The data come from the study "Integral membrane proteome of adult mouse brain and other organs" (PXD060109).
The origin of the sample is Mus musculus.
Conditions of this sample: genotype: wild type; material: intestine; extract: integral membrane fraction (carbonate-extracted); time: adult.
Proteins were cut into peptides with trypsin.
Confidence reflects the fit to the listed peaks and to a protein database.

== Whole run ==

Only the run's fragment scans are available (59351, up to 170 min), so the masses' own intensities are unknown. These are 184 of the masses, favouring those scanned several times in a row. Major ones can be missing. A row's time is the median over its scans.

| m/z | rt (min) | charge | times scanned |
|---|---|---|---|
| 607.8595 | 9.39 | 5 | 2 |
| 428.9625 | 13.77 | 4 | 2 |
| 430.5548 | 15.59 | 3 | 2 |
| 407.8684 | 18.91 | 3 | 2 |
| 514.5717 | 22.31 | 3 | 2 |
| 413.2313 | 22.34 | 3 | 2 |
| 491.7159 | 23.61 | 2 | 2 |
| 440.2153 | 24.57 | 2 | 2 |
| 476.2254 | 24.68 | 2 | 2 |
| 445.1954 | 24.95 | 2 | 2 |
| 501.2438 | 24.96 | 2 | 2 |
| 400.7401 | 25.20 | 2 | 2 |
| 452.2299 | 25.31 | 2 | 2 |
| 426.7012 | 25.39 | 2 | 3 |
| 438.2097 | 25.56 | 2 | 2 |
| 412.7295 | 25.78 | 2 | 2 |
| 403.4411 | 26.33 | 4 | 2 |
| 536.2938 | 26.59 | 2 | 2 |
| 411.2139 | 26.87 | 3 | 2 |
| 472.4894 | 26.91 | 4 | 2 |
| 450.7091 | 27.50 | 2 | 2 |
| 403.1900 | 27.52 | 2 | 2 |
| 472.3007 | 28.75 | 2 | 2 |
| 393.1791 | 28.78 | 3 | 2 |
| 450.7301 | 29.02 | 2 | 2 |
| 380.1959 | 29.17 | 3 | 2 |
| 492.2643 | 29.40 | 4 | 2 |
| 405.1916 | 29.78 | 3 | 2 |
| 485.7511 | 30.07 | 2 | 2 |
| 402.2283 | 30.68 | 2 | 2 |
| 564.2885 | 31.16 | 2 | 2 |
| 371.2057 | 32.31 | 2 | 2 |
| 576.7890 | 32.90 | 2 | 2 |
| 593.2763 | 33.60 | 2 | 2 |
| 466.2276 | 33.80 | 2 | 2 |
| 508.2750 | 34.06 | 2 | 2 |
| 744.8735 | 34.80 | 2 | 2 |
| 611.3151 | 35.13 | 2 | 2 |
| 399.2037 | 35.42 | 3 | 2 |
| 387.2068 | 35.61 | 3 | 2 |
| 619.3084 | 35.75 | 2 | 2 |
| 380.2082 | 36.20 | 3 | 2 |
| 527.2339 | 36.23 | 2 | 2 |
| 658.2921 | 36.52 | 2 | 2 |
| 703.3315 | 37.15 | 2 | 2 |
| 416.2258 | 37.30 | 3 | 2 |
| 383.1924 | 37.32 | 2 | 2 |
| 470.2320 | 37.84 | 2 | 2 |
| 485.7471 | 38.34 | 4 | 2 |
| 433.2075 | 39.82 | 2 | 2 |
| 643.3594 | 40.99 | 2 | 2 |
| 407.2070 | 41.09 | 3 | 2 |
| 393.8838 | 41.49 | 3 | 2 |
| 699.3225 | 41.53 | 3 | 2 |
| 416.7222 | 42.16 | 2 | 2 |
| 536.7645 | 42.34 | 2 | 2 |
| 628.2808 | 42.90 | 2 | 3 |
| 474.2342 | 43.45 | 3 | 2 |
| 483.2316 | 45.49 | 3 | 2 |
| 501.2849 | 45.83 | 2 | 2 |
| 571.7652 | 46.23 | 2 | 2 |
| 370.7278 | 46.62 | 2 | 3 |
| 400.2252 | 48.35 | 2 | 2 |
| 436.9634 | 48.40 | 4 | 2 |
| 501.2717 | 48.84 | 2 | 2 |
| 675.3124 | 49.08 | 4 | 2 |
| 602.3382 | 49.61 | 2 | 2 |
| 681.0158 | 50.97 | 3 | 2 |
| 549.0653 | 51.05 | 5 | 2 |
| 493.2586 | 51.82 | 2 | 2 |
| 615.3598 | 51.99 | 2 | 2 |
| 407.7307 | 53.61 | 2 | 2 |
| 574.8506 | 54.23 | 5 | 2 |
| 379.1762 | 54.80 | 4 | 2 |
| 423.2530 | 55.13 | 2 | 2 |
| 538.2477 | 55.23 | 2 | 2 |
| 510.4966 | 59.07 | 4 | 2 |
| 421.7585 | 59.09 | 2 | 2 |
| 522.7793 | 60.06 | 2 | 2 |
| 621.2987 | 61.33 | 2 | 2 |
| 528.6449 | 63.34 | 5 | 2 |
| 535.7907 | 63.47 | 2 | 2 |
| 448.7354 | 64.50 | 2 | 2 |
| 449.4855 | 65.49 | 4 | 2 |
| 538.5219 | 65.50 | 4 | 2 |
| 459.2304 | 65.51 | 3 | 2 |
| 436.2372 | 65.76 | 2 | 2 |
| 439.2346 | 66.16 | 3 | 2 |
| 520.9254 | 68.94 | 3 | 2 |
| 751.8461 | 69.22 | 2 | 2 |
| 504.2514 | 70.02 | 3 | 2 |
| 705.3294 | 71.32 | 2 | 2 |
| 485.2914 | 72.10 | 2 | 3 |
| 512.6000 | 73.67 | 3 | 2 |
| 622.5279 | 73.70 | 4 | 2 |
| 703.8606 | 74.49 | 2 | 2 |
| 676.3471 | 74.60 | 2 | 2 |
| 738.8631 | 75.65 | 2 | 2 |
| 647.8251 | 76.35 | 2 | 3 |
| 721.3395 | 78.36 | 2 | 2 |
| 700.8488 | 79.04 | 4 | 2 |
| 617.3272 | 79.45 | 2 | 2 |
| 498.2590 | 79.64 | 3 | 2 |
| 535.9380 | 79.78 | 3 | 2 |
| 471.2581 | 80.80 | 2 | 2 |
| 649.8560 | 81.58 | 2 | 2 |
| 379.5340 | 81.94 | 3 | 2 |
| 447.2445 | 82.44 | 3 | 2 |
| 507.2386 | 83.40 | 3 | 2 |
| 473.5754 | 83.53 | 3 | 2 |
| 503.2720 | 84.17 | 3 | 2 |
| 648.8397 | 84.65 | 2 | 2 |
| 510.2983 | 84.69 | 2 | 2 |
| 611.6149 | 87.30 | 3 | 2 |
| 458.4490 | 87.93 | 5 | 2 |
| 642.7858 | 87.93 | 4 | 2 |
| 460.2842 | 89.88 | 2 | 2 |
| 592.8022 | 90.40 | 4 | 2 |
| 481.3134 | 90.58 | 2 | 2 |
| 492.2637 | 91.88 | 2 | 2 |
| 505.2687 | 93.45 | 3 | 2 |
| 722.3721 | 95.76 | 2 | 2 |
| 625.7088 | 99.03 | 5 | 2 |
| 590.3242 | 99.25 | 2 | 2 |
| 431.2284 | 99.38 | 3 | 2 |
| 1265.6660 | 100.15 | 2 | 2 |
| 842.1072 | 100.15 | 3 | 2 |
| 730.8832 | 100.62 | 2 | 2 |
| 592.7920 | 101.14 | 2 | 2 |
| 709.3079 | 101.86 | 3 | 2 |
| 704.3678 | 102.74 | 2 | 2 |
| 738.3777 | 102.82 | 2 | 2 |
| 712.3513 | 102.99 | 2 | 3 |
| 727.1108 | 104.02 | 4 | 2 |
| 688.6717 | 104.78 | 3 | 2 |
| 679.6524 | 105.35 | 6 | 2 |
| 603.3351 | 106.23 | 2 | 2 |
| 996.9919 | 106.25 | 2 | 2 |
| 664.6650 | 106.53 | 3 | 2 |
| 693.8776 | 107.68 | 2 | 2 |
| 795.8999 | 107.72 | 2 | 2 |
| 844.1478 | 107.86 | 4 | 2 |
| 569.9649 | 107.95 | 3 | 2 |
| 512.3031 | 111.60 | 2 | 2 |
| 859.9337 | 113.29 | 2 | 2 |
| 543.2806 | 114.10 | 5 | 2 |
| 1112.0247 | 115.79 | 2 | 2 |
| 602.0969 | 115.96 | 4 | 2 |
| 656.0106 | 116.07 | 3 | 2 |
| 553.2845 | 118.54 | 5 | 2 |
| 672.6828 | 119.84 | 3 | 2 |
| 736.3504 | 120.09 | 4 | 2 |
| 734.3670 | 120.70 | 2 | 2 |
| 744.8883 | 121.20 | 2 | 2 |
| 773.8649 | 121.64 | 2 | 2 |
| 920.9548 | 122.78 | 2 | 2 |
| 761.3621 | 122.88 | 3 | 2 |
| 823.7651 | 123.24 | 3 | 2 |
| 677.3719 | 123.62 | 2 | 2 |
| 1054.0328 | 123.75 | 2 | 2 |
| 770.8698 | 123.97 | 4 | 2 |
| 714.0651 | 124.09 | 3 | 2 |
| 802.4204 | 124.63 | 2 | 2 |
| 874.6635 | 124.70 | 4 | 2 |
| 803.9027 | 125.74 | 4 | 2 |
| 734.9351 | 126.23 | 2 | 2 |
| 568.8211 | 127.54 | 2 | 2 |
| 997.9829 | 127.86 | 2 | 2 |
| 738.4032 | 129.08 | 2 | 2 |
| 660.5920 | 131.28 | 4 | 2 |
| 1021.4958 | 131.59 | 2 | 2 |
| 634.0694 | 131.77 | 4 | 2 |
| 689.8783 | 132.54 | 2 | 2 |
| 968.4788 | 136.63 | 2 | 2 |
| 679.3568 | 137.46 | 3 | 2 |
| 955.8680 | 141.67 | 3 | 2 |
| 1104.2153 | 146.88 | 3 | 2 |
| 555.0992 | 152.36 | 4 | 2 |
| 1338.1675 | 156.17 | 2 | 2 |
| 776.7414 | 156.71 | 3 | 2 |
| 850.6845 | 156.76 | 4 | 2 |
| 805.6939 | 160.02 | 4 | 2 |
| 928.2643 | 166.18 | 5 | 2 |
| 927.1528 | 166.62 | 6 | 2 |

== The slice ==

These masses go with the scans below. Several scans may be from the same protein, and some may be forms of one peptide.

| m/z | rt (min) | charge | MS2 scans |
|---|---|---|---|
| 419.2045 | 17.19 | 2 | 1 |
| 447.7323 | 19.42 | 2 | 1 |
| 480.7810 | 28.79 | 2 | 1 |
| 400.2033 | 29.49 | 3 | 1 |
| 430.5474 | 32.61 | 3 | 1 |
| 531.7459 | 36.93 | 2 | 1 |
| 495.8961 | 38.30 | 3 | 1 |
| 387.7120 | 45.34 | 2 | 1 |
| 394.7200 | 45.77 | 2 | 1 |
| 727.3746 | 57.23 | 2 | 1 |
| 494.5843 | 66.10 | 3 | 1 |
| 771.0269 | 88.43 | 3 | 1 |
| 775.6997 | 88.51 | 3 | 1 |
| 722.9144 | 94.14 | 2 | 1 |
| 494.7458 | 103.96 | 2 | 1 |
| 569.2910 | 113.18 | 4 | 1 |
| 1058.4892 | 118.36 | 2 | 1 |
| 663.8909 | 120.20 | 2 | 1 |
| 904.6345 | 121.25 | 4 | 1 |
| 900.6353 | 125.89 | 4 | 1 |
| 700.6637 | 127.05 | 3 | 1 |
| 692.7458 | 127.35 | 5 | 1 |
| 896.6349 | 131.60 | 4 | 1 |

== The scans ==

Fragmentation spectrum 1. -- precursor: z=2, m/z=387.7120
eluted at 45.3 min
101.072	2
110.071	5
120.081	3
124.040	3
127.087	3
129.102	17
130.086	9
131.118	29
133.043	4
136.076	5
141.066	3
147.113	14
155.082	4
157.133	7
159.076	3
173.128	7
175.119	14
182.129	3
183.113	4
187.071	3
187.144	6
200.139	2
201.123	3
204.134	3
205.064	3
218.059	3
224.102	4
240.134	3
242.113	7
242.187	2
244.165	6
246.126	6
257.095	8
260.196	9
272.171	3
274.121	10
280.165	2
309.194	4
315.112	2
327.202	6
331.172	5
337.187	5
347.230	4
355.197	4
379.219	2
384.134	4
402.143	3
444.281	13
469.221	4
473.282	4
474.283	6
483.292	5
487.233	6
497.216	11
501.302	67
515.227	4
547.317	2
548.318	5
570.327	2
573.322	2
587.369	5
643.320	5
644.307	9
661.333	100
Peptide: IC[+57.0215]GPSLK, probability 99%
Annotated peaks: 661.333 is y6 | 501.302 is y5 | 129.102 is y1-H2O | 147.113 is y1 | 444.281 is y4 | 497.216 is b5-H2O | 274.121 is b2 | 260.196 is y2 | 130.086 is y1-NH3 | 644.307 is y6-NH3 | 173.128 is internal SL-CO | 242.113 is internal GPS | 246.126 is a2 | 487.233 is a5 | 331.172 is y6²⁺ | 643.320 is y6-H2O | 483.292 is y5-H2O | 515.227 is b5 | 224.102 is internal GPS-H2O | 133.043 is C(cam) immonium | 155.082 is internal GP | 355.197 is internal GPSL | 183.113 is internal SL-H2O | 347.230 is y3 | 218.059 is internal C[+57.0215]G | 402.143 is internal C[+57.0215]GPS | 201.123 is internal SL | 127.087 is internal GP-CO | 242.187 is y2-H2O | 315.112 is internal C[+57.0215]GP

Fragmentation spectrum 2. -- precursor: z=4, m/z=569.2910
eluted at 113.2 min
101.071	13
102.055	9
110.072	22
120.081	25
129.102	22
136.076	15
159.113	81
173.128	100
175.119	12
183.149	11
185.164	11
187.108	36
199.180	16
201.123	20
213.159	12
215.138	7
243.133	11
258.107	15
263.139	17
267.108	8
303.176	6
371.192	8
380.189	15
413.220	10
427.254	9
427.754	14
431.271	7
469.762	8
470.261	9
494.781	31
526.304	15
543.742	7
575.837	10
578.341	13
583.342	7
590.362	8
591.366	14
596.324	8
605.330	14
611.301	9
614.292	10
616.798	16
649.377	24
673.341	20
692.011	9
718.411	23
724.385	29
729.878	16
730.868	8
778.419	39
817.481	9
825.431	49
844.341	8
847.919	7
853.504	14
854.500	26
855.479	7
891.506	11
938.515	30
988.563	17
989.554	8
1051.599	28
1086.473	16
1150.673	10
Peptide: TVLEHYALEDDPLEAFKQR, probability 99%
Annotated peaks: 173.128 is a2 | 778.419 is y6 | 494.781 is y8²⁺ | 120.081 is F immonium | 649.377 is y5 | 110.072 is H immonium | 201.123 is b2 | 988.563 is y8 | 136.076 is Y immonium | 578.341 is y4 | 101.071 is Q immonium | 175.119 is y1 | 891.506 is y7 | 102.055 is E immonium | 611.301 is y15³⁺ | 692.011 is y17³⁺ | 730.868 is y12²⁺ | 847.919 is y14²⁺ | 431.271 is y3 | 303.176 is y2
Likely also present: SVAGEIVLITGAGHGIGR (3+, m/z 569.66): 187.108 is b2 | 596.324 is y6 | 724.385 is y8 | 825.431 is y9 | 938.515 is y10 | 1051.599 is y11 | 1150.673 is y12

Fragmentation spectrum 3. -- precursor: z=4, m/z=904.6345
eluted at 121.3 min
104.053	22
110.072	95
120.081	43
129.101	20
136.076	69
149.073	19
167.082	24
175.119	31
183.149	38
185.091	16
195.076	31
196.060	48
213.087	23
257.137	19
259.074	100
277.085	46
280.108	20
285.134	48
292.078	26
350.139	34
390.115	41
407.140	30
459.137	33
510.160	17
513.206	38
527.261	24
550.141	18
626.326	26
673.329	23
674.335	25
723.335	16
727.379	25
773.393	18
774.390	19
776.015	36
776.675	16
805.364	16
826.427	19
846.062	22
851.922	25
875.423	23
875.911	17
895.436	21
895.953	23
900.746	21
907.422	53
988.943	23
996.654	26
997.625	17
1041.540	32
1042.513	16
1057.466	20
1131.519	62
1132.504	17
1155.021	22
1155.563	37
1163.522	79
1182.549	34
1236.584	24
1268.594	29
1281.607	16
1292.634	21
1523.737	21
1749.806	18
Peptide: EM[+15.9949]MC[+57.0215]FSDYPIPDHYPNYM[+15.9949]HNSQVLEYFR, probability 90%
Annotated peaks: 259.074 is b2-H2O | 110.072 is H immonium | 1163.522 is y18²⁺ | 136.076 is Y immonium | 1131.519 is y18-CH4SO²⁺ | 907.422 is y14²⁺ | 277.085 is b2 | 120.081 is F immonium | 390.115 is b3-H2O | 513.206 is internal PDHY | 1155.563 is y9 | 776.015 is y18³⁺ | 1041.540 is y8 | 175.119 is y1 | 1268.594 is y20²⁺ | 292.078 is internal MC[+57.0215] | 727.379 is y5 | 1236.584 is y20-CH4SO²⁺ | 213.087 is b2-CH4SO | 988.943 is y15²⁺ | 875.423 is y14-CH4SO²⁺ | 104.053 is M immonium | 846.062 is y20³⁺ | 1155.021 is y18-NH3²⁺ | 1292.634 is y10 | 1057.466 is y16²⁺ | 550.141 is b4-H2O

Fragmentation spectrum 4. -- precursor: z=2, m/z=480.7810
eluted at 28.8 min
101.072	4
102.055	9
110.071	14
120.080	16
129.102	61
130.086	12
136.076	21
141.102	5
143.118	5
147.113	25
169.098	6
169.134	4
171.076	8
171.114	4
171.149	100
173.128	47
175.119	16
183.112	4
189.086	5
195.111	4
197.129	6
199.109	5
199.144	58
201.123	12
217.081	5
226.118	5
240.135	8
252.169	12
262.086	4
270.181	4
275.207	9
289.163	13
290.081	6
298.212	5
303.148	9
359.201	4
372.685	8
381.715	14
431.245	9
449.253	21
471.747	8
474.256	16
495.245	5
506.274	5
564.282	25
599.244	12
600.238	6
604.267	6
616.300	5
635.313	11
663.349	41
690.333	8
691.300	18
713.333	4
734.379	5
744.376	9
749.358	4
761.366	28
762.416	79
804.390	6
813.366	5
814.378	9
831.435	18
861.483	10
Peptide: VVVVDC[+71.0371]KK, probability 90%
Annotated peaks: 171.149 is a2 | 762.416 is y6 | 129.102 is y1-H2O | 199.144 is b2 | 663.349 is y5 | 147.113 is y1 | 564.282 is y4 | 449.253 is y3 | 381.715 is y6²⁺ | 130.086 is y1-NH3 | 861.483 is y7 | 303.148 is internal C[+71.0371]K | 431.245 is y7²⁺ | 275.207 is y2 | 290.081 is internal DC[+71.0371] | 298.212 is b3 | 262.086 is internal DC[+71.0371]-CO

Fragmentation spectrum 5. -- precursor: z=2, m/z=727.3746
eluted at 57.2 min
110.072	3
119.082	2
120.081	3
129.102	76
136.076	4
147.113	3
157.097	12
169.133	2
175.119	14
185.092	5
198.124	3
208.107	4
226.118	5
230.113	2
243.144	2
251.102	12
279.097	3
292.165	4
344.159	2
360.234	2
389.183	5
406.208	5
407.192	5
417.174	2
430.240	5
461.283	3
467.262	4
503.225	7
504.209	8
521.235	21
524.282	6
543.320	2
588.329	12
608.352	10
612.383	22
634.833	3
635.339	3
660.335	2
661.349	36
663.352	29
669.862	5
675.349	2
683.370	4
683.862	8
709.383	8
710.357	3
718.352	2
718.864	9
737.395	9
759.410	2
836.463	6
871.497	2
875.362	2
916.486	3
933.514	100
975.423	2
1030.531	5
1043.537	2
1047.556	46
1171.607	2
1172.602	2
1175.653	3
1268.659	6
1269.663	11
Peptide: DYKNPVEFTGKR, probability 99%
Annotated peaks: 933.514 is y8 | 1047.556 is y9 | 661.349 is y11-NH3²⁺ | 521.235 is b4 | 175.119 is y1 | 251.102 is a2 | 588.329 is y10²⁺ | 608.352 is y5 | 718.864 is precursor-NH3²⁺ | 737.395 is y6 | 504.209 is b4-NH3 | 503.225 is b4-H2O | 524.282 is y9²⁺ | 836.463 is y7 | 406.208 is internal YKN | 669.862 is y11²⁺ | 1030.531 is y9-NH3 | 407.192 is b3 | 389.183 is b3-H2O | 292.165 is internal YK | 467.262 is y8²⁺ | 136.076 is Y immonium | 120.081 is F immonium | 1175.653 is y10 | 461.283 is y4 | 916.486 is y8-NH3 | 279.097 is b2 | 243.144 is internal KN | 360.234 is y3

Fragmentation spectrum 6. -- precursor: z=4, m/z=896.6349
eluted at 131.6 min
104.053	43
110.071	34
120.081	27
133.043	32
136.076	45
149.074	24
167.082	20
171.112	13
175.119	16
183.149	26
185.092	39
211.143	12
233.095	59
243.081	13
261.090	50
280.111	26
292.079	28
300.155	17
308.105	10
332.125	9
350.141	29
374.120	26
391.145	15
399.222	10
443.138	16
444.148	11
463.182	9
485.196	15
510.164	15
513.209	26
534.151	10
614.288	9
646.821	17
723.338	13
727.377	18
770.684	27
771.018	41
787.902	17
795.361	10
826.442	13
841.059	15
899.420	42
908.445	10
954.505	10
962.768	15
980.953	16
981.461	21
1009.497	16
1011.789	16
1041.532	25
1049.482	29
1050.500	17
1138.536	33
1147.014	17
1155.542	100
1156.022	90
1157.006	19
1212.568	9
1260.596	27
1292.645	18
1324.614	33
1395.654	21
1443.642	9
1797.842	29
Compared with scan 3, the neutral mass is about 32.00 Da lighter. Recurring here: scan 3's y1, y5, y8 and y10.
Peptide: EMMC[+57.0215]FSDYPIPDHYPNYMHNSQVLEYFR, probability 90%
Annotated peaks: 233.095 is a2 | 261.090 is b2 | 136.076 is Y immonium | 104.053 is M immonium | 899.420 is y14²⁺ | 771.018 is y18³⁺+i | 110.071 is H immonium | 1138.536 is y9-NH3 | 133.043 is C(cam) immonium | 1049.482 is y16²⁺ | 1797.842 is y14 | 292.079 is internal MC[+57.0215] | 1260.596 is y20²⁺ | 120.081 is F immonium | 770.684 is y18³⁺ | 374.120 is b3-H2O | 280.111 is internal C[+57.0215]F-CO | 513.209 is internal PDHY | 183.149 is internal PI-CO | 1041.532 is y8 | 981.461 is y15²⁺+i | 727.377 is y5 | 1292.645 is y10 | 646.821 is y10²⁺ | 1147.014 is y18-NH3²⁺ | 175.119 is y1 | 980.953 is y15²⁺ | 510.164 is internal C[+57.0215]FSD | 826.442 is y6 | 243.081 is b2-H2O | 211.143 is internal PI | 954.505 is y7 | 308.105 is internal C[+57.0215]F | 534.151 is b4-H2O | 614.288 is y4 | 463.182 is internal SDYP

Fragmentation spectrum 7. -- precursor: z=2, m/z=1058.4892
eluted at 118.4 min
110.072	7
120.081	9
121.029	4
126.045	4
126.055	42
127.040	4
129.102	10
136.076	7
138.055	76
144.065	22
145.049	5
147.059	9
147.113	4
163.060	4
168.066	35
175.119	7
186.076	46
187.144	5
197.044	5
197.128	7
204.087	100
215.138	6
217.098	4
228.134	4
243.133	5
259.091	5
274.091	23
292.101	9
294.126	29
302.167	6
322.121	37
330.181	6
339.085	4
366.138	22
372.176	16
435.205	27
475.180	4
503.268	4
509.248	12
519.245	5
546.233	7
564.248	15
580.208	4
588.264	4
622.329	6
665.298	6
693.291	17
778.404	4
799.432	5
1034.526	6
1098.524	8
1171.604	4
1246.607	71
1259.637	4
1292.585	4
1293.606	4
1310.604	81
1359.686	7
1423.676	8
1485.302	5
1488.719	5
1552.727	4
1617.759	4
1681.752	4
Peptide: C[+71.0371]FIEEIPDETM[+15.9949]VIGNYR, probability 70%
Annotated peaks: 1310.604 is y11 | 1246.607 is y11-CH4SO | 322.121 is b2 | 294.126 is a2 | 435.205 is b3 | 693.291 is b5 | 372.176 is internal IEE | 564.248 is b4 | 509.248 is y4 | 120.081 is F immonium | 147.059 is a1 | 1423.676 is y12 | 1098.524 is y9 | 546.233 is b4-H2O | 1359.686 is y12-CH4SO | 136.076 is Y immonium | 175.119 is y1 | 622.329 is y5 | 665.298 is a5 | 1034.526 is y9-CH4SO | 519.245 is internal FIEE | 1552.727 is y13 | 1292.585 is y11-H2O

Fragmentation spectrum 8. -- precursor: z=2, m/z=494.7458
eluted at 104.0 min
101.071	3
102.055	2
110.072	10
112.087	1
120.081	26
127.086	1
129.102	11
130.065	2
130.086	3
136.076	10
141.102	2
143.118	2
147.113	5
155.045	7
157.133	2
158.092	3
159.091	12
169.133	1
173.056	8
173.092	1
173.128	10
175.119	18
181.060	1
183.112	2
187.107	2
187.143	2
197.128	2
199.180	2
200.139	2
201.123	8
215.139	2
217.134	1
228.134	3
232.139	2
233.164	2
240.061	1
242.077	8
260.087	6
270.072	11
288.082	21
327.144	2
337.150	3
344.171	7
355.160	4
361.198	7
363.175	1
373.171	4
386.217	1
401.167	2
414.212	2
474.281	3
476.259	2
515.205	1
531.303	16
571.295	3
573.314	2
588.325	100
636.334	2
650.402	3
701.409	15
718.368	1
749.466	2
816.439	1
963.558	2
Peptide: [+27.9949]-SGDIGGLWR, probability 65%; else S[+27.9949]GDIGGLWR, probability 25%
Positional isomers that this scan does not fully resolve.
Annotated peaks (top candidate): 588.325 is y5 | 288.082 is b3 | 175.119 is y1 | 531.303 is y4 | 701.409 is y6 | 159.091 is W immonium | 270.072 is b3-H2O | 173.056 is b2 | 155.045 is b2-H2O | 361.198 is y2 | 344.171 is y2-NH3 | 260.087 is a3 | 373.171 is a4 | 571.295 is y5-NH3 | 228.134 is internal IGG | 158.092 is y1-NH3 | 474.281 is y3 | 401.167 is b4 | 414.212 is internal GGLW | 112.087 is R-NH3 immonium | 816.439 is y7 | 515.205 is b6

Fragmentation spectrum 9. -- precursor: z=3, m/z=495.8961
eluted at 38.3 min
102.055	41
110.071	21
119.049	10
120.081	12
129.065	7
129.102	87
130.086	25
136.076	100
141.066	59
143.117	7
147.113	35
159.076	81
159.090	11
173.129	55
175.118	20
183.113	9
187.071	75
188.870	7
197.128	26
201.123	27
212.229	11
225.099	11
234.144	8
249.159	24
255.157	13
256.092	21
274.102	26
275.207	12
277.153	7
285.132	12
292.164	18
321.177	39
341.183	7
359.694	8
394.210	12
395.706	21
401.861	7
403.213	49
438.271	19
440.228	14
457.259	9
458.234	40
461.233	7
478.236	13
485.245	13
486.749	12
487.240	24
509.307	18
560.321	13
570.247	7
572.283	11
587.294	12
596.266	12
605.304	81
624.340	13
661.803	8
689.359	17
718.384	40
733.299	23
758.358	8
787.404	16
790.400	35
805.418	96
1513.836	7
Peptide: unidentified
Several fragments fit a peptide of similar m/z: GESLFHSSK (2+, m/z 496.25): 147.113 is y1 | 187.071 is b2 | 234.144 is y2 | 274.102 is b3 | 321.177 is y3 | 458.234 is y4 | 605.304 is y5 | 718.384 is y6 | 805.418 is y7

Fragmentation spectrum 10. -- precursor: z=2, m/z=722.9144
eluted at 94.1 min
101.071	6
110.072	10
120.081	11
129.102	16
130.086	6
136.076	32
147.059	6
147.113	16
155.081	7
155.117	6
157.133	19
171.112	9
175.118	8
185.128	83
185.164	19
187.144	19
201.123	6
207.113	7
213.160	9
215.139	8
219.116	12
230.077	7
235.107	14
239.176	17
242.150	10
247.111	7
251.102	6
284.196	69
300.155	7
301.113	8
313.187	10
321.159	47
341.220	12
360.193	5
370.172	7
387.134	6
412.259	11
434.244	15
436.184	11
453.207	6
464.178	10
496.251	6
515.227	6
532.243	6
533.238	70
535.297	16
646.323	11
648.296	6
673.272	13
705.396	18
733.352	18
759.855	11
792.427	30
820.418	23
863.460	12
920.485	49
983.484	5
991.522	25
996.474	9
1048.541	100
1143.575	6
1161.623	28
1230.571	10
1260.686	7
Peptide: IAVIGAGASGLTC[+71.0371]IK, probability 75%
Annotated peaks: 1048.541 is y11 | 185.128 is b2 | 284.196 is b3 | 920.485 is y9 | 792.427 is y7 | 1161.623 is y12 | 991.522 is y10 | 157.133 is a2 | 185.164 is internal VI-CO | 187.144 is internal LT-CO | 705.396 is y6 | 129.102 is y1-H2O | 147.113 is y1 | 434.244 is y3 | 863.460 is y8 | 341.220 is internal AVIG | 242.150 is internal IGA | 213.160 is internal VI | 171.112 is internal AV | 215.139 is internal LT | 1260.686 is y13 | 130.086 is y1-NH3

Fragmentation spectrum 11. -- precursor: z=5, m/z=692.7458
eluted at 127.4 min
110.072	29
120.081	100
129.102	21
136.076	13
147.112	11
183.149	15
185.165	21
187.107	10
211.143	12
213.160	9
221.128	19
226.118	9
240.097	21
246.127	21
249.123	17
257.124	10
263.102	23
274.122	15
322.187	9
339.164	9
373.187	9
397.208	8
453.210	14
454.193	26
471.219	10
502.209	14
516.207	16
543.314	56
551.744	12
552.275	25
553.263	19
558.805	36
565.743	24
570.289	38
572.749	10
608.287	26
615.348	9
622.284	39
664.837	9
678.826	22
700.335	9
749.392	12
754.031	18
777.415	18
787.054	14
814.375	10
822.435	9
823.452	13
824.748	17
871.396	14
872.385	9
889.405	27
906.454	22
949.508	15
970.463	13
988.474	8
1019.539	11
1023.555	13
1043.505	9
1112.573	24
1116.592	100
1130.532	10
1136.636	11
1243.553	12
Peptide: QQVDVFDGVLVC[+71.0371]TGHHTDAHLPLESFPGIEK, probability 70%
Annotated peaks: 120.081 is F immonium | 1116.592 is y10 | 543.314 is y5 | 570.289 is b5 | 558.805 is y10²⁺ | 110.072 is H immonium | 889.405 is b8 | 454.193 is b4-NH3 | 552.275 is b5-H2O | 263.102 is internal FD | 906.454 is y8 | 185.165 is internal VL-CO | 129.102 is y1-H2O | 246.127 is internal VC[+71.0371]-CO | 240.097 is b2-NH3 | 553.263 is b5-NH3 | 777.415 is y7 | 754.031 is y20³⁺ | 824.748 is y22³⁺ | 183.149 is internal LP-CO | 274.122 is internal VC[+71.0371] | 787.054 is y21³⁺ | 871.396 is b8-H2O | 453.210 is b4-H2O | 970.463 is b9-H2O | 211.143 is internal LP | 147.112 is y1 | 1019.539 is y9 | 257.124 is b2 | 1130.532 is y20²⁺ | 814.375 is b7-H2O | 471.219 is b4 | 700.335 is b6-NH3 | 322.187 is internal AHL | 872.385 is b8-NH3 | 615.348 is y11²⁺ | 339.164 is b3-NH3 | 213.160 is internal VL | 988.474 is b9 | 397.208 is internal PGIE

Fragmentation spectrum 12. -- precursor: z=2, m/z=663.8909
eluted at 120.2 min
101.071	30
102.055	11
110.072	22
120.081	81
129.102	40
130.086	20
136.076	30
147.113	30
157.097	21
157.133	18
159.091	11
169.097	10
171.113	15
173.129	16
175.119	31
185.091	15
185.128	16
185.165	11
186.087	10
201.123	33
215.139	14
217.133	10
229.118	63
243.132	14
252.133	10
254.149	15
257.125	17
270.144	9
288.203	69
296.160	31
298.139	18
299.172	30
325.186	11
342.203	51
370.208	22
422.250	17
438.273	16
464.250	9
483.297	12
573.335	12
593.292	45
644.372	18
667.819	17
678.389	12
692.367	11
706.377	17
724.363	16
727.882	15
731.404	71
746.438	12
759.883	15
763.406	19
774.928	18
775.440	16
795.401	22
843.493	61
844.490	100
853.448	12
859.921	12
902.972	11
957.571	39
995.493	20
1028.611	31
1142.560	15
Peptide: LGQALLSAVADIR, probability 99%
Annotated peaks: 844.490 is y8 | 731.404 is y7 | 288.203 is y2 | 957.571 is y9 | 1028.611 is y10 | 175.119 is y1 | 299.172 is b3 | 101.071 is Q immonium | 370.208 is b4 | 644.372 is y6 | 257.125 is internal GQA | 171.113 is b2 | 573.335 is y5 | 483.297 is b5

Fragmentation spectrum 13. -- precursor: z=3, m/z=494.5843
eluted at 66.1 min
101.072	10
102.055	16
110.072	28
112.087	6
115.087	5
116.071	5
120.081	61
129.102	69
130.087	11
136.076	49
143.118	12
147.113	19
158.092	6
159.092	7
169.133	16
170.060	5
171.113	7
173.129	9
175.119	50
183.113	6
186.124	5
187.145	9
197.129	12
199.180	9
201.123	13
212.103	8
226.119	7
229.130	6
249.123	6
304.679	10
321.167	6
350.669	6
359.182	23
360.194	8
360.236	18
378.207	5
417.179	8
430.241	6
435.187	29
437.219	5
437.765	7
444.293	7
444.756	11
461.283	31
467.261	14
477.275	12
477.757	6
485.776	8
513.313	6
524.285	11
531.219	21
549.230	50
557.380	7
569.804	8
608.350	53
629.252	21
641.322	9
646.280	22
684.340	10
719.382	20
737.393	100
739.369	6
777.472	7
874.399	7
Against scan 5, the neutral mass is about 28.00 Da heavier. The peaks in common include that scan's y1, y3, y4, y5, y6, y8²⁺ and y9²⁺. Shifted by that mass: that scan's b3 to 435.187, b4 to 549.230.
Peptide: [+27.9949]-DYKNPVEFTGKR, probability 85%
Annotated peaks: 737.393 is y6 | 120.081 is F immonium | 608.350 is y5 | 549.230 is b4 | 175.119 is y1 | 136.076 is Y immonium | 461.283 is y4 | 435.187 is b3 | 646.280 is b5 | 629.252 is b5-NH3 | 531.219 is b4-H2O | 719.382 is y6-H2O | 360.236 is y3 | 169.133 is internal PV-CO | 102.055 is E immonium | 467.261 is y8²⁺ | 197.129 is internal PV | 524.285 is y9²⁺ | 304.679 is y5²⁺ | 417.179 is b3-H2O | 212.103 is internal NP | 360.194 is y6-H2O²⁺ | 874.399 is b7 | 158.092 is y1-NH3 | 249.123 is internal FT | 112.087 is R-NH3 immonium | 186.124 is internal GK

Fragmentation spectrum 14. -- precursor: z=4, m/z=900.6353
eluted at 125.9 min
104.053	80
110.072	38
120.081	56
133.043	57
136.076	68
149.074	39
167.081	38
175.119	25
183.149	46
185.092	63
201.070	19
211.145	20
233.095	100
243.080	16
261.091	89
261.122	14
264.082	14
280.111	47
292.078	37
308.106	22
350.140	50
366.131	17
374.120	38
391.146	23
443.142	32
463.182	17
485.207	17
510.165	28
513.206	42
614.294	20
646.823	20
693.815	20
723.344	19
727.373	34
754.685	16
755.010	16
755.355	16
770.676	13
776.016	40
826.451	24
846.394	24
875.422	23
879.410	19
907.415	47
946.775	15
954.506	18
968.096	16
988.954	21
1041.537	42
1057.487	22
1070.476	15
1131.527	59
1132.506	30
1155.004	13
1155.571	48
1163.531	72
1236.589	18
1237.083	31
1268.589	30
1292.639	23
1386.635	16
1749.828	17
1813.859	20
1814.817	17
Against scan 3, this peptide measures about 16.00 Da lighter. Recurring here: scan 3's y9, y10, y14²⁺, y15²⁺, y16²⁺, y18²⁺, y18³⁺ and y20²⁺. Shifted by that mass: that scan's b2 to 261.091.
Peptide: EMMC[+57.0215]FSDYPIPDHYPNYM[+15.9949]HNSQVLEYFR, probability 99%
Annotated peaks: 233.095 is a2 | 261.091 is b2 | 104.053 is M immonium | 1163.531 is y18²⁺ | 136.076 is Y immonium | 1131.527 is y18-CH4SO²⁺ | 133.043 is C(cam) immonium | 120.081 is F immonium | 1155.571 is y9 | 907.415 is y14²⁺ | 280.111 is internal C[+57.0215]F-CO | 183.149 is internal PI-CO | 1041.537 is y8 | 513.206 is internal PDHY | 776.016 is y18³⁺ | 110.072 is H immonium | 374.120 is b3-H2O | 292.078 is internal MC[+57.0215] | 727.373 is y5 | 1237.083 is y20-CH4SO²⁺+i | 1268.589 is y20²⁺ | 510.165 is internal C[+57.0215]FSD | 175.119 is y1 | 826.451 is y6 | 1292.639 is y10 | 875.422 is y14-CH4SO²⁺ | 308.106 is internal C[+57.0215]F | 1057.487 is y16²⁺ | 988.954 is y15²⁺ | 211.145 is internal PI | 614.294 is y4 | 646.823 is y10²⁺ | 723.344 is internal PIPDHY | 954.506 is y7 | 1236.589 is y20-CH4SO²⁺ | 1749.828 is y14-CH4SO | 366.131 is internal SDY | 463.182 is internal SDYP | 243.080 is b2-H2O | 261.122 is internal YP | 264.082 is internal MC[+57.0215]-CO | 1155.004 is y18-NH3²⁺

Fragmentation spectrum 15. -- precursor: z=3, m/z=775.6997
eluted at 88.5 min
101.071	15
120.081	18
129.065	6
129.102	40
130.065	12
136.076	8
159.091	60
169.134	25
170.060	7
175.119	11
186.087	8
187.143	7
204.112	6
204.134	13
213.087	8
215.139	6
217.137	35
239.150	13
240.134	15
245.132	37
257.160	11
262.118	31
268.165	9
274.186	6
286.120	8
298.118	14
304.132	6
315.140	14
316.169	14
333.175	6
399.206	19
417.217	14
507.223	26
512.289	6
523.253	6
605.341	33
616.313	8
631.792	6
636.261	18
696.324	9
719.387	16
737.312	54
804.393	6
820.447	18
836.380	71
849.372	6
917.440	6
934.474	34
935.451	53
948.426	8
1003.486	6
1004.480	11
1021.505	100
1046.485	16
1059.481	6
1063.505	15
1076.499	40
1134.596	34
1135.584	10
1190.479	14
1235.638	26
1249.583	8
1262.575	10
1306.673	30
Peptide: KQPDFSTSGQWQVVTEC[+71.0371]EGK, probability 90%
Annotated peaks: 836.380 is y7 | 159.091 is W immonium | 737.312 is y6 | 935.451 is y8 | 1076.499 is b10 | 129.102 is y1-H2O | 507.223 is y4 | 120.081 is b2-H2O²⁺ | 636.261 is y5 | 1046.485 is y9-NH3 | 1063.505 is y9 | 101.071 is Q immonium | 240.134 is b2-NH3 | 204.134 is y2 | 239.150 is b2-H2O | 257.160 is b2 | 1262.575 is b11 | 213.087 is internal PD | 1249.583 is y10 | 186.087 is internal GQ | 616.313 is b5 | 523.253 is y9-H2O²⁺ | 333.175 is y3 | 917.440 is y8-H2O | 804.393 is b7 | 1059.481 is b10-NH3 | 631.792 is b11²⁺

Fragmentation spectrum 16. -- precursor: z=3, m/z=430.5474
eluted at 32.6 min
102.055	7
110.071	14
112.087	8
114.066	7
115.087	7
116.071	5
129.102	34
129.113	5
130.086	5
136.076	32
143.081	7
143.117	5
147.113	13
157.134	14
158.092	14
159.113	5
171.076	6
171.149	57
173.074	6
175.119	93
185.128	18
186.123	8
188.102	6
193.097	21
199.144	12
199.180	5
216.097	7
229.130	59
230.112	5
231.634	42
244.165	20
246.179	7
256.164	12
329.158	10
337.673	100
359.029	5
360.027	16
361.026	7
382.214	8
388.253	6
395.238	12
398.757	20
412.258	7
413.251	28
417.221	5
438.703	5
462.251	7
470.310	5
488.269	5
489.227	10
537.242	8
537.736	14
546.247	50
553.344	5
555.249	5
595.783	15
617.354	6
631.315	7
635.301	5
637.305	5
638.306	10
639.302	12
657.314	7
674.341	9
Peptide: VVNTSDPDMRR, probability 99%
Annotated peaks: 337.673 is y5²⁺ | 175.119 is y1 | 171.149 is a2 | 546.247 is y9²⁺ | 231.634 is y3²⁺ | 595.783 is y10²⁺ | 537.736 is y9-NH3²⁺ | 158.092 is y1-NH3 | 199.144 is b2 | 329.158 is y5-NH3²⁺ | 489.227 is y8²⁺ | 674.341 is y5 | 112.087 is R-NH3 immonium | 537.242 is y9-H2O²⁺ | 657.314 is y5-NH3 | 216.097 is internal NT | 188.102 is internal NT-CO | 438.703 is y7²⁺ | 129.113 is R immonium

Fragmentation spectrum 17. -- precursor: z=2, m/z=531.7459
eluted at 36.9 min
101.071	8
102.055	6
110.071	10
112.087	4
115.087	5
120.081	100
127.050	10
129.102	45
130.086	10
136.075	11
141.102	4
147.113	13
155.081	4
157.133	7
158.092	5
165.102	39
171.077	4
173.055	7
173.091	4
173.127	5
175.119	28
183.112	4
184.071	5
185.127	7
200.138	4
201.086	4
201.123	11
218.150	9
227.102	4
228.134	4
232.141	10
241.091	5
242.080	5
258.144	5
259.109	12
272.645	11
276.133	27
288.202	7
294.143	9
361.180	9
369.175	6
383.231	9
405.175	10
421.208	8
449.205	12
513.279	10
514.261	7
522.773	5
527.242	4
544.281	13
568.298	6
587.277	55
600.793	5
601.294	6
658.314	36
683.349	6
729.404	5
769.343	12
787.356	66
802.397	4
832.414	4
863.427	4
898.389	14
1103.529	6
Peptide: FQEAPEEGR, probability 99%
Annotated peaks: 120.081 is F immonium | 787.356 is y7 | 587.277 is y5 | 658.314 is y6 | 175.119 is y1 | 276.133 is b2 | 898.389 is y8-NH3 | 259.109 is b2-NH3 | 769.343 is y7-H2O | 449.205 is y8-H2O²⁺ | 232.141 is y2 | 405.175 is b3 | 294.143 is y5²⁺ | 361.180 is y3 | 101.071 is Q immonium | 102.055 is E immonium | 158.092 is y1-NH3 | 112.087 is R-NH3 immonium | 227.102 is internal PE | 201.086 is internal EA | 173.091 is internal EA-CO

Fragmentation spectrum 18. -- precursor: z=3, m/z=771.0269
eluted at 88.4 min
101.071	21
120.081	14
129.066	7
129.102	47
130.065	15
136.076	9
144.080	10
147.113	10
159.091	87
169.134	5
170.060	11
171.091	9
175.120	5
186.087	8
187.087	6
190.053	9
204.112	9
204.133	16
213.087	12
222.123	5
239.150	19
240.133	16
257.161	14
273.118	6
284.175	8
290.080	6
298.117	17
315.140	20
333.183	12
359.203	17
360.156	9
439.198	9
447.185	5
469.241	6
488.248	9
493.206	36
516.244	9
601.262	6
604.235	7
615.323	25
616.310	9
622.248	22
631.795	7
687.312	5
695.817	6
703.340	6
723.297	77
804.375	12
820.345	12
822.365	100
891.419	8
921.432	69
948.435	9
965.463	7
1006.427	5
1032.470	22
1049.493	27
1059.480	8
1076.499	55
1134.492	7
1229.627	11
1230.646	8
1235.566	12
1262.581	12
Compared with scan 15, this peptide measures about 14.02 Da lighter. Shared peaks include scan 15's b2, b5, b10, b11, b11²⁺ and y2. Shifted by that mass: scan 15's y4 to 493.206, y5 to 622.248, y6 to 723.297, y7 to 822.365, y8 to 921.432.
Peptide: KQPDFSTSGQWQVVTEC[+57.0215]EGK, probability 99%
Annotated peaks: 822.365 is y7 | 159.091 is W immonium | 723.297 is y6 | 921.432 is y8 | 1076.499 is b10 | 129.102 is y1-H2O | 493.206 is y4 | 1049.493 is y9 | 622.248 is y5 | 1032.470 is y9-NH3 | 101.071 is Q immonium | 239.150 is b2-H2O | 204.133 is y2 | 240.133 is b2-NH3 | 257.161 is b2 | 120.081 is b2-H2O²⁺ | 1235.566 is y10 | 1262.581 is b11 | 213.087 is internal PD | 147.113 is y1 | 616.310 is b5 | 948.435 is b9 | 516.244 is y9-H2O²⁺ | 360.156 is internal PDF | 891.419 is b8 | 1059.480 is b10-NH3 | 186.087 is internal GQ | 631.795 is b11²⁺ | 604.235 is y5-H2O | 469.241 is b4 | 290.080 is internal EC[+57.0215] | 695.817 is b12²⁺ | 273.118 is internal SGQ | 703.340 is b6 | 687.312 is b12-NH3²⁺ | 447.185 is internal PDFS

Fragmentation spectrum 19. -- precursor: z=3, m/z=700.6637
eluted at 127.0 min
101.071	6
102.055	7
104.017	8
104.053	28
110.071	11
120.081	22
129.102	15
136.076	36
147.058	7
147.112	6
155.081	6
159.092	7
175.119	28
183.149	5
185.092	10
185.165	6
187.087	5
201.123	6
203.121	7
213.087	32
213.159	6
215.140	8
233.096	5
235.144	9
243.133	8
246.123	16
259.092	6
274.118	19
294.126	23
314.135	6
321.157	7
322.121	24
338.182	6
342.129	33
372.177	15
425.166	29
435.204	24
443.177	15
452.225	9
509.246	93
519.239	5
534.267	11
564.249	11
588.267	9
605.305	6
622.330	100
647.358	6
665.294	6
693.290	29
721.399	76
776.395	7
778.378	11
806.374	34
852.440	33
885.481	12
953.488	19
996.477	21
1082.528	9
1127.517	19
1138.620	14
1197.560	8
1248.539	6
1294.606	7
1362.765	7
Peptide: C[+71.0371]FIEEIPDETMVIGNYR, probability 70%
Annotated peaks: 622.330 is y5 | 509.246 is y4 | 721.399 is y6 | 136.076 is Y immonium | 806.374 is b6 | 852.440 is y7 | 342.129 is internal PDE | 213.087 is internal PD | 693.290 is b5 | 175.119 is y1 | 104.053 is M immonium | 435.204 is b3 | 322.121 is b2 | 294.126 is a2 | 120.081 is F immonium | 953.488 is y8 | 443.177 is internal PDET | 372.177 is internal IEE | 564.249 is b4 | 778.378 is a6 | 185.092 is internal PD-CO | 452.225 is y3 | 1082.528 is y9 | 1197.560 is y10 | 243.133 is internal IE | 215.140 is internal IE-CO | 1294.606 is y11 | 102.055 is E immonium | 321.157 is y2-NH3 | 147.058 is a1 | 185.165 is internal VI-CO | 665.294 is a5 | 338.182 is y2 | 1248.539 is b10 | 605.305 is y5-NH3 | 259.092 is internal EE | 213.159 is internal VI | 233.096 is internal TM

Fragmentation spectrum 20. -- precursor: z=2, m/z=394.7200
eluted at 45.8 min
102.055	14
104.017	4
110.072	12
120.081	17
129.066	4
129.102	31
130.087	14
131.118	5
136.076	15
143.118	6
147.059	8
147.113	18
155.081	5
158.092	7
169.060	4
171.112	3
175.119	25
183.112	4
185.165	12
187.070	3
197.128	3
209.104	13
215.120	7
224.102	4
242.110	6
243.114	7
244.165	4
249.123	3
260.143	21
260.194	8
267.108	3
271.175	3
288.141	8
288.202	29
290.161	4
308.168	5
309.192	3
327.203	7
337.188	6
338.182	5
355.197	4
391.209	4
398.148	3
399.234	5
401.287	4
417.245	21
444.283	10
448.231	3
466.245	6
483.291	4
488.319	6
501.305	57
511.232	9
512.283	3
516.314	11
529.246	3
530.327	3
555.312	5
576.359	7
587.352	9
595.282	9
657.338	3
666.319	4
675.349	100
Relative to scan 1, this peptide measures about 14.02 Da heavier. Recurring here: scan 1's y1, y2, y4 and y5. Moved by the same mass, divided by the ion's charge: that scan's b2 to 288.141, b5 to 529.246, y6 to 675.349, y6²⁺ to 338.182.
Peptide: IC[+71.0371]GPSLK, probability 90%
Annotated peaks: 675.349 is y6 | 501.305 is y5 | 129.102 is y1-H2O | 260.143 is a2 | 147.113 is y1 | 130.087 is y1-NH3 | 444.283 is y4 | 511.232 is b5-H2O | 288.141 is b2 | 260.194 is y2 | 338.182 is y6²⁺ | 483.291 is y5-H2O | 355.197 is internal GPSL | 529.246 is b5 | 657.338 is y6-H2O

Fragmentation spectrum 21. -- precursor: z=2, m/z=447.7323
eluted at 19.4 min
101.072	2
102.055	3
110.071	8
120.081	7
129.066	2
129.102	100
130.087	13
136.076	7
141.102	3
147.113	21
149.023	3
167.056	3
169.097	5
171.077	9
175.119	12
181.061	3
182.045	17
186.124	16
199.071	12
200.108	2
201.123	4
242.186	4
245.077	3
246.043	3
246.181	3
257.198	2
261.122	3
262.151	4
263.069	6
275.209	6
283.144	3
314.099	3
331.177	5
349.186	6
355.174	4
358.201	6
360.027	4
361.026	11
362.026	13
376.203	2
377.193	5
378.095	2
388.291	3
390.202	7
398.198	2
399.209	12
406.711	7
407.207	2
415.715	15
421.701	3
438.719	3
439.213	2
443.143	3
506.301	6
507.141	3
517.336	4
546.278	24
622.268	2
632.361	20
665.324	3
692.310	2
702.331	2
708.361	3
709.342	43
Peptide: GKYFHSR, probability 98%
Annotated peaks: 709.342 is y5 | 546.278 is y4 | 186.124 is b2 | 399.209 is y3 | 175.119 is y1 | 110.071 is H immonium | 136.076 is Y immonium | 120.081 is F immonium | 349.186 is b3 | 169.097 is b2-NH3 | 331.177 is b3-H2O | 262.151 is y2 | 355.174 is y5²⁺ | 702.331 is b6-H2O | 692.310 is y5-NH3
Likely also present: DM[+15.9949]DELKK (2+, m/z 447.71): 147.113 is y1 | 263.069 is b2 | 275.209 is y2 | 378.095 is b3 | 388.291 is y3 | 507.141 is b4 | 517.336 is y4 | 632.361 is y5

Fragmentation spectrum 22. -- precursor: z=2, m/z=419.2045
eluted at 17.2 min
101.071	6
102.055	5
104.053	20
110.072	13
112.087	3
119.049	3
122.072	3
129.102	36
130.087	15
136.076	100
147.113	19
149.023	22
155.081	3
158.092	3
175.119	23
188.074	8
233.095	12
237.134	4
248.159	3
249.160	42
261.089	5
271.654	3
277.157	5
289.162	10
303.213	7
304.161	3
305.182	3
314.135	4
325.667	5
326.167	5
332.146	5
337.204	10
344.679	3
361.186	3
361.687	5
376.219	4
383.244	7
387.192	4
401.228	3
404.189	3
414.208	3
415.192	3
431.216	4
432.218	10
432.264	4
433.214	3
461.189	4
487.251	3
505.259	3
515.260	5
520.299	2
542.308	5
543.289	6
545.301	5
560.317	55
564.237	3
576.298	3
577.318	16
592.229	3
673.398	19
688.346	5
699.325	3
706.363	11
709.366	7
Peptide: MEGHHVK, probability 99%
Annotated peaks: 129.102 is y1-H2O | 104.053 is M immonium | 147.113 is y1 | 577.318 is y5 | 130.087 is y1-NH3 | 110.072 is H immonium | 233.095 is a2 | 706.363 is y6 | 289.162 is y5²⁺ | 383.244 is y3 | 332.146 is internal GHH | 102.055 is E immonium | 688.346 is y6-H2O | 261.089 is b2 | 431.216 is internal GHHV | 461.189 is internal EGHH | 344.679 is y6-H2O²⁺ | 564.237 is a5 | 592.229 is b5 | 520.299 is y4

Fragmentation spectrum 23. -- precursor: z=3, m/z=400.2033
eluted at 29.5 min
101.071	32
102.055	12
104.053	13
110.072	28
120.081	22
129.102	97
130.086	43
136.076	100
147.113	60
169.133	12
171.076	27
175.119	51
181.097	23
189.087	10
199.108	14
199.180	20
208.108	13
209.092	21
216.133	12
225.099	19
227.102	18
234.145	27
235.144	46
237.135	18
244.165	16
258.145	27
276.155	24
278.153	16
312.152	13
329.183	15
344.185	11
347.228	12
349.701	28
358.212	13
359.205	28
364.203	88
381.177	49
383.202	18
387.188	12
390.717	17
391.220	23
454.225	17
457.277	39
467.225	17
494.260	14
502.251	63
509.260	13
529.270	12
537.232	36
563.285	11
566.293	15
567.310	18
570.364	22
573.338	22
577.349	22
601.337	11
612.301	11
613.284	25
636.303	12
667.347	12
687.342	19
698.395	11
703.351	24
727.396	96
Peptide: TGSHIHVYER, probability 90%
Annotated peaks: 136.076 is Y immonium | 175.119 is y1 | 110.072 is H immonium | 703.351 is y5 | 467.225 is y3 | 566.293 is y4 | 102.055 is E immonium

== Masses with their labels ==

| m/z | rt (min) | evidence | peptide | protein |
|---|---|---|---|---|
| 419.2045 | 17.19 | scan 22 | MEGHHVK | Timm50 |
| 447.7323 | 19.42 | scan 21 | GKYFHSR | Fmo5 |
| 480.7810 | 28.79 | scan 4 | VVVVDC[+71.0371]KK | Timm50 |
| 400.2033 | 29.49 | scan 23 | TGSHIHVYER | Pigb |
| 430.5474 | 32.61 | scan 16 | VVNTSDPDMRR | Emc7 |
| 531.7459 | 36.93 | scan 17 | FQEAPEEGR | Fmo5 |
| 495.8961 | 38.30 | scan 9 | unlabelled | - |
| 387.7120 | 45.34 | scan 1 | IC[+57.0215]GPSLK | Fmo5 |
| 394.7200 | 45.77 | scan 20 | IC[+71.0371]GPSLK | Fmo5 |
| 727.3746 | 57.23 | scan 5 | DYKNPVEFTGKR | Fmo5 |
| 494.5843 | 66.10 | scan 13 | [+27.9949]-DYKNPVEFTGKR | Fmo5 |
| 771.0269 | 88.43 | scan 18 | KQPDFSTSGQWQVVTEC[+57.0215]EGK | Fmo5 |
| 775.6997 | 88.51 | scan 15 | KQPDFSTSGQWQVVTEC[+71.0371]EGK | Fmo5 |
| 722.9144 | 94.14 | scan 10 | IAVIGAGASGLTC[+71.0371]IK (uncertain) | Fmo5, if the peptide is right |
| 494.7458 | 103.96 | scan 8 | [+27.9949]-SGDIGGLWR (site uncertain) | Fmo5 |
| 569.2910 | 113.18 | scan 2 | TVLEHYALEDDPLEAFKQR | Timm50 |
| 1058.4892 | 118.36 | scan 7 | C[+71.0371]FIEEIPDETM[+15.9949]VIGNYR (uncertain) | Tmed9 (or a close relative), if the peptide is right |
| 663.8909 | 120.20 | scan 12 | LGQALLSAVADIR | Pigb |
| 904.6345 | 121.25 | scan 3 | EM[+15.9949]MC[+57.0215]FSDYPIPDHYPNYM[+15.9949]HNSQVLEYFR | Fmo5 |
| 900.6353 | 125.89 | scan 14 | EMMC[+57.0215]FSDYPIPDHYPNYM[+15.9949]HNSQVLEYFR | Fmo5 |
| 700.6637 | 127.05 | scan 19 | C[+71.0371]FIEEIPDETMVIGNYR (uncertain) | Tmed9 (or a close relative), if the peptide is right |
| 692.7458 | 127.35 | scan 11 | QQVDVFDGVLVC[+71.0371]TGHHTDAHLPLESFPGIEK (uncertain) | Fmo5, if the peptide is right |
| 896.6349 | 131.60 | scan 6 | EMMC[+57.0215]FSDYPIPDHYPNYMHNSQVLEYFR | Fmo5 |

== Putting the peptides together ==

- Scans 1, 3, 5, 6, 8, 13, 14, 15, 17, 18, 20 and 21: 7 peptides of Flavin-containing monooxygenase 5 (Fmo5, P97872). These scans cover residues 35-52, 66-93, 116-135, 169-187 and 247-253 of its 533 residues. Scans 10 and 11 may belong here too.
- Scans 2, 4 and 22: 3 peptides of Mitochondrial import inner membrane translocase subunit TIM50 (Timm50, Q9D880). These scans cover residues 226-232, 244-251 and 296-314 of its 353 residues.
- Scans 12 and 23: 2 peptides of GPI alpha-1,2-mannosyltransferase 3 (Pigb, Q9JJQ0). These scans cover residues 134-146 and 522-531 of its 542 residues.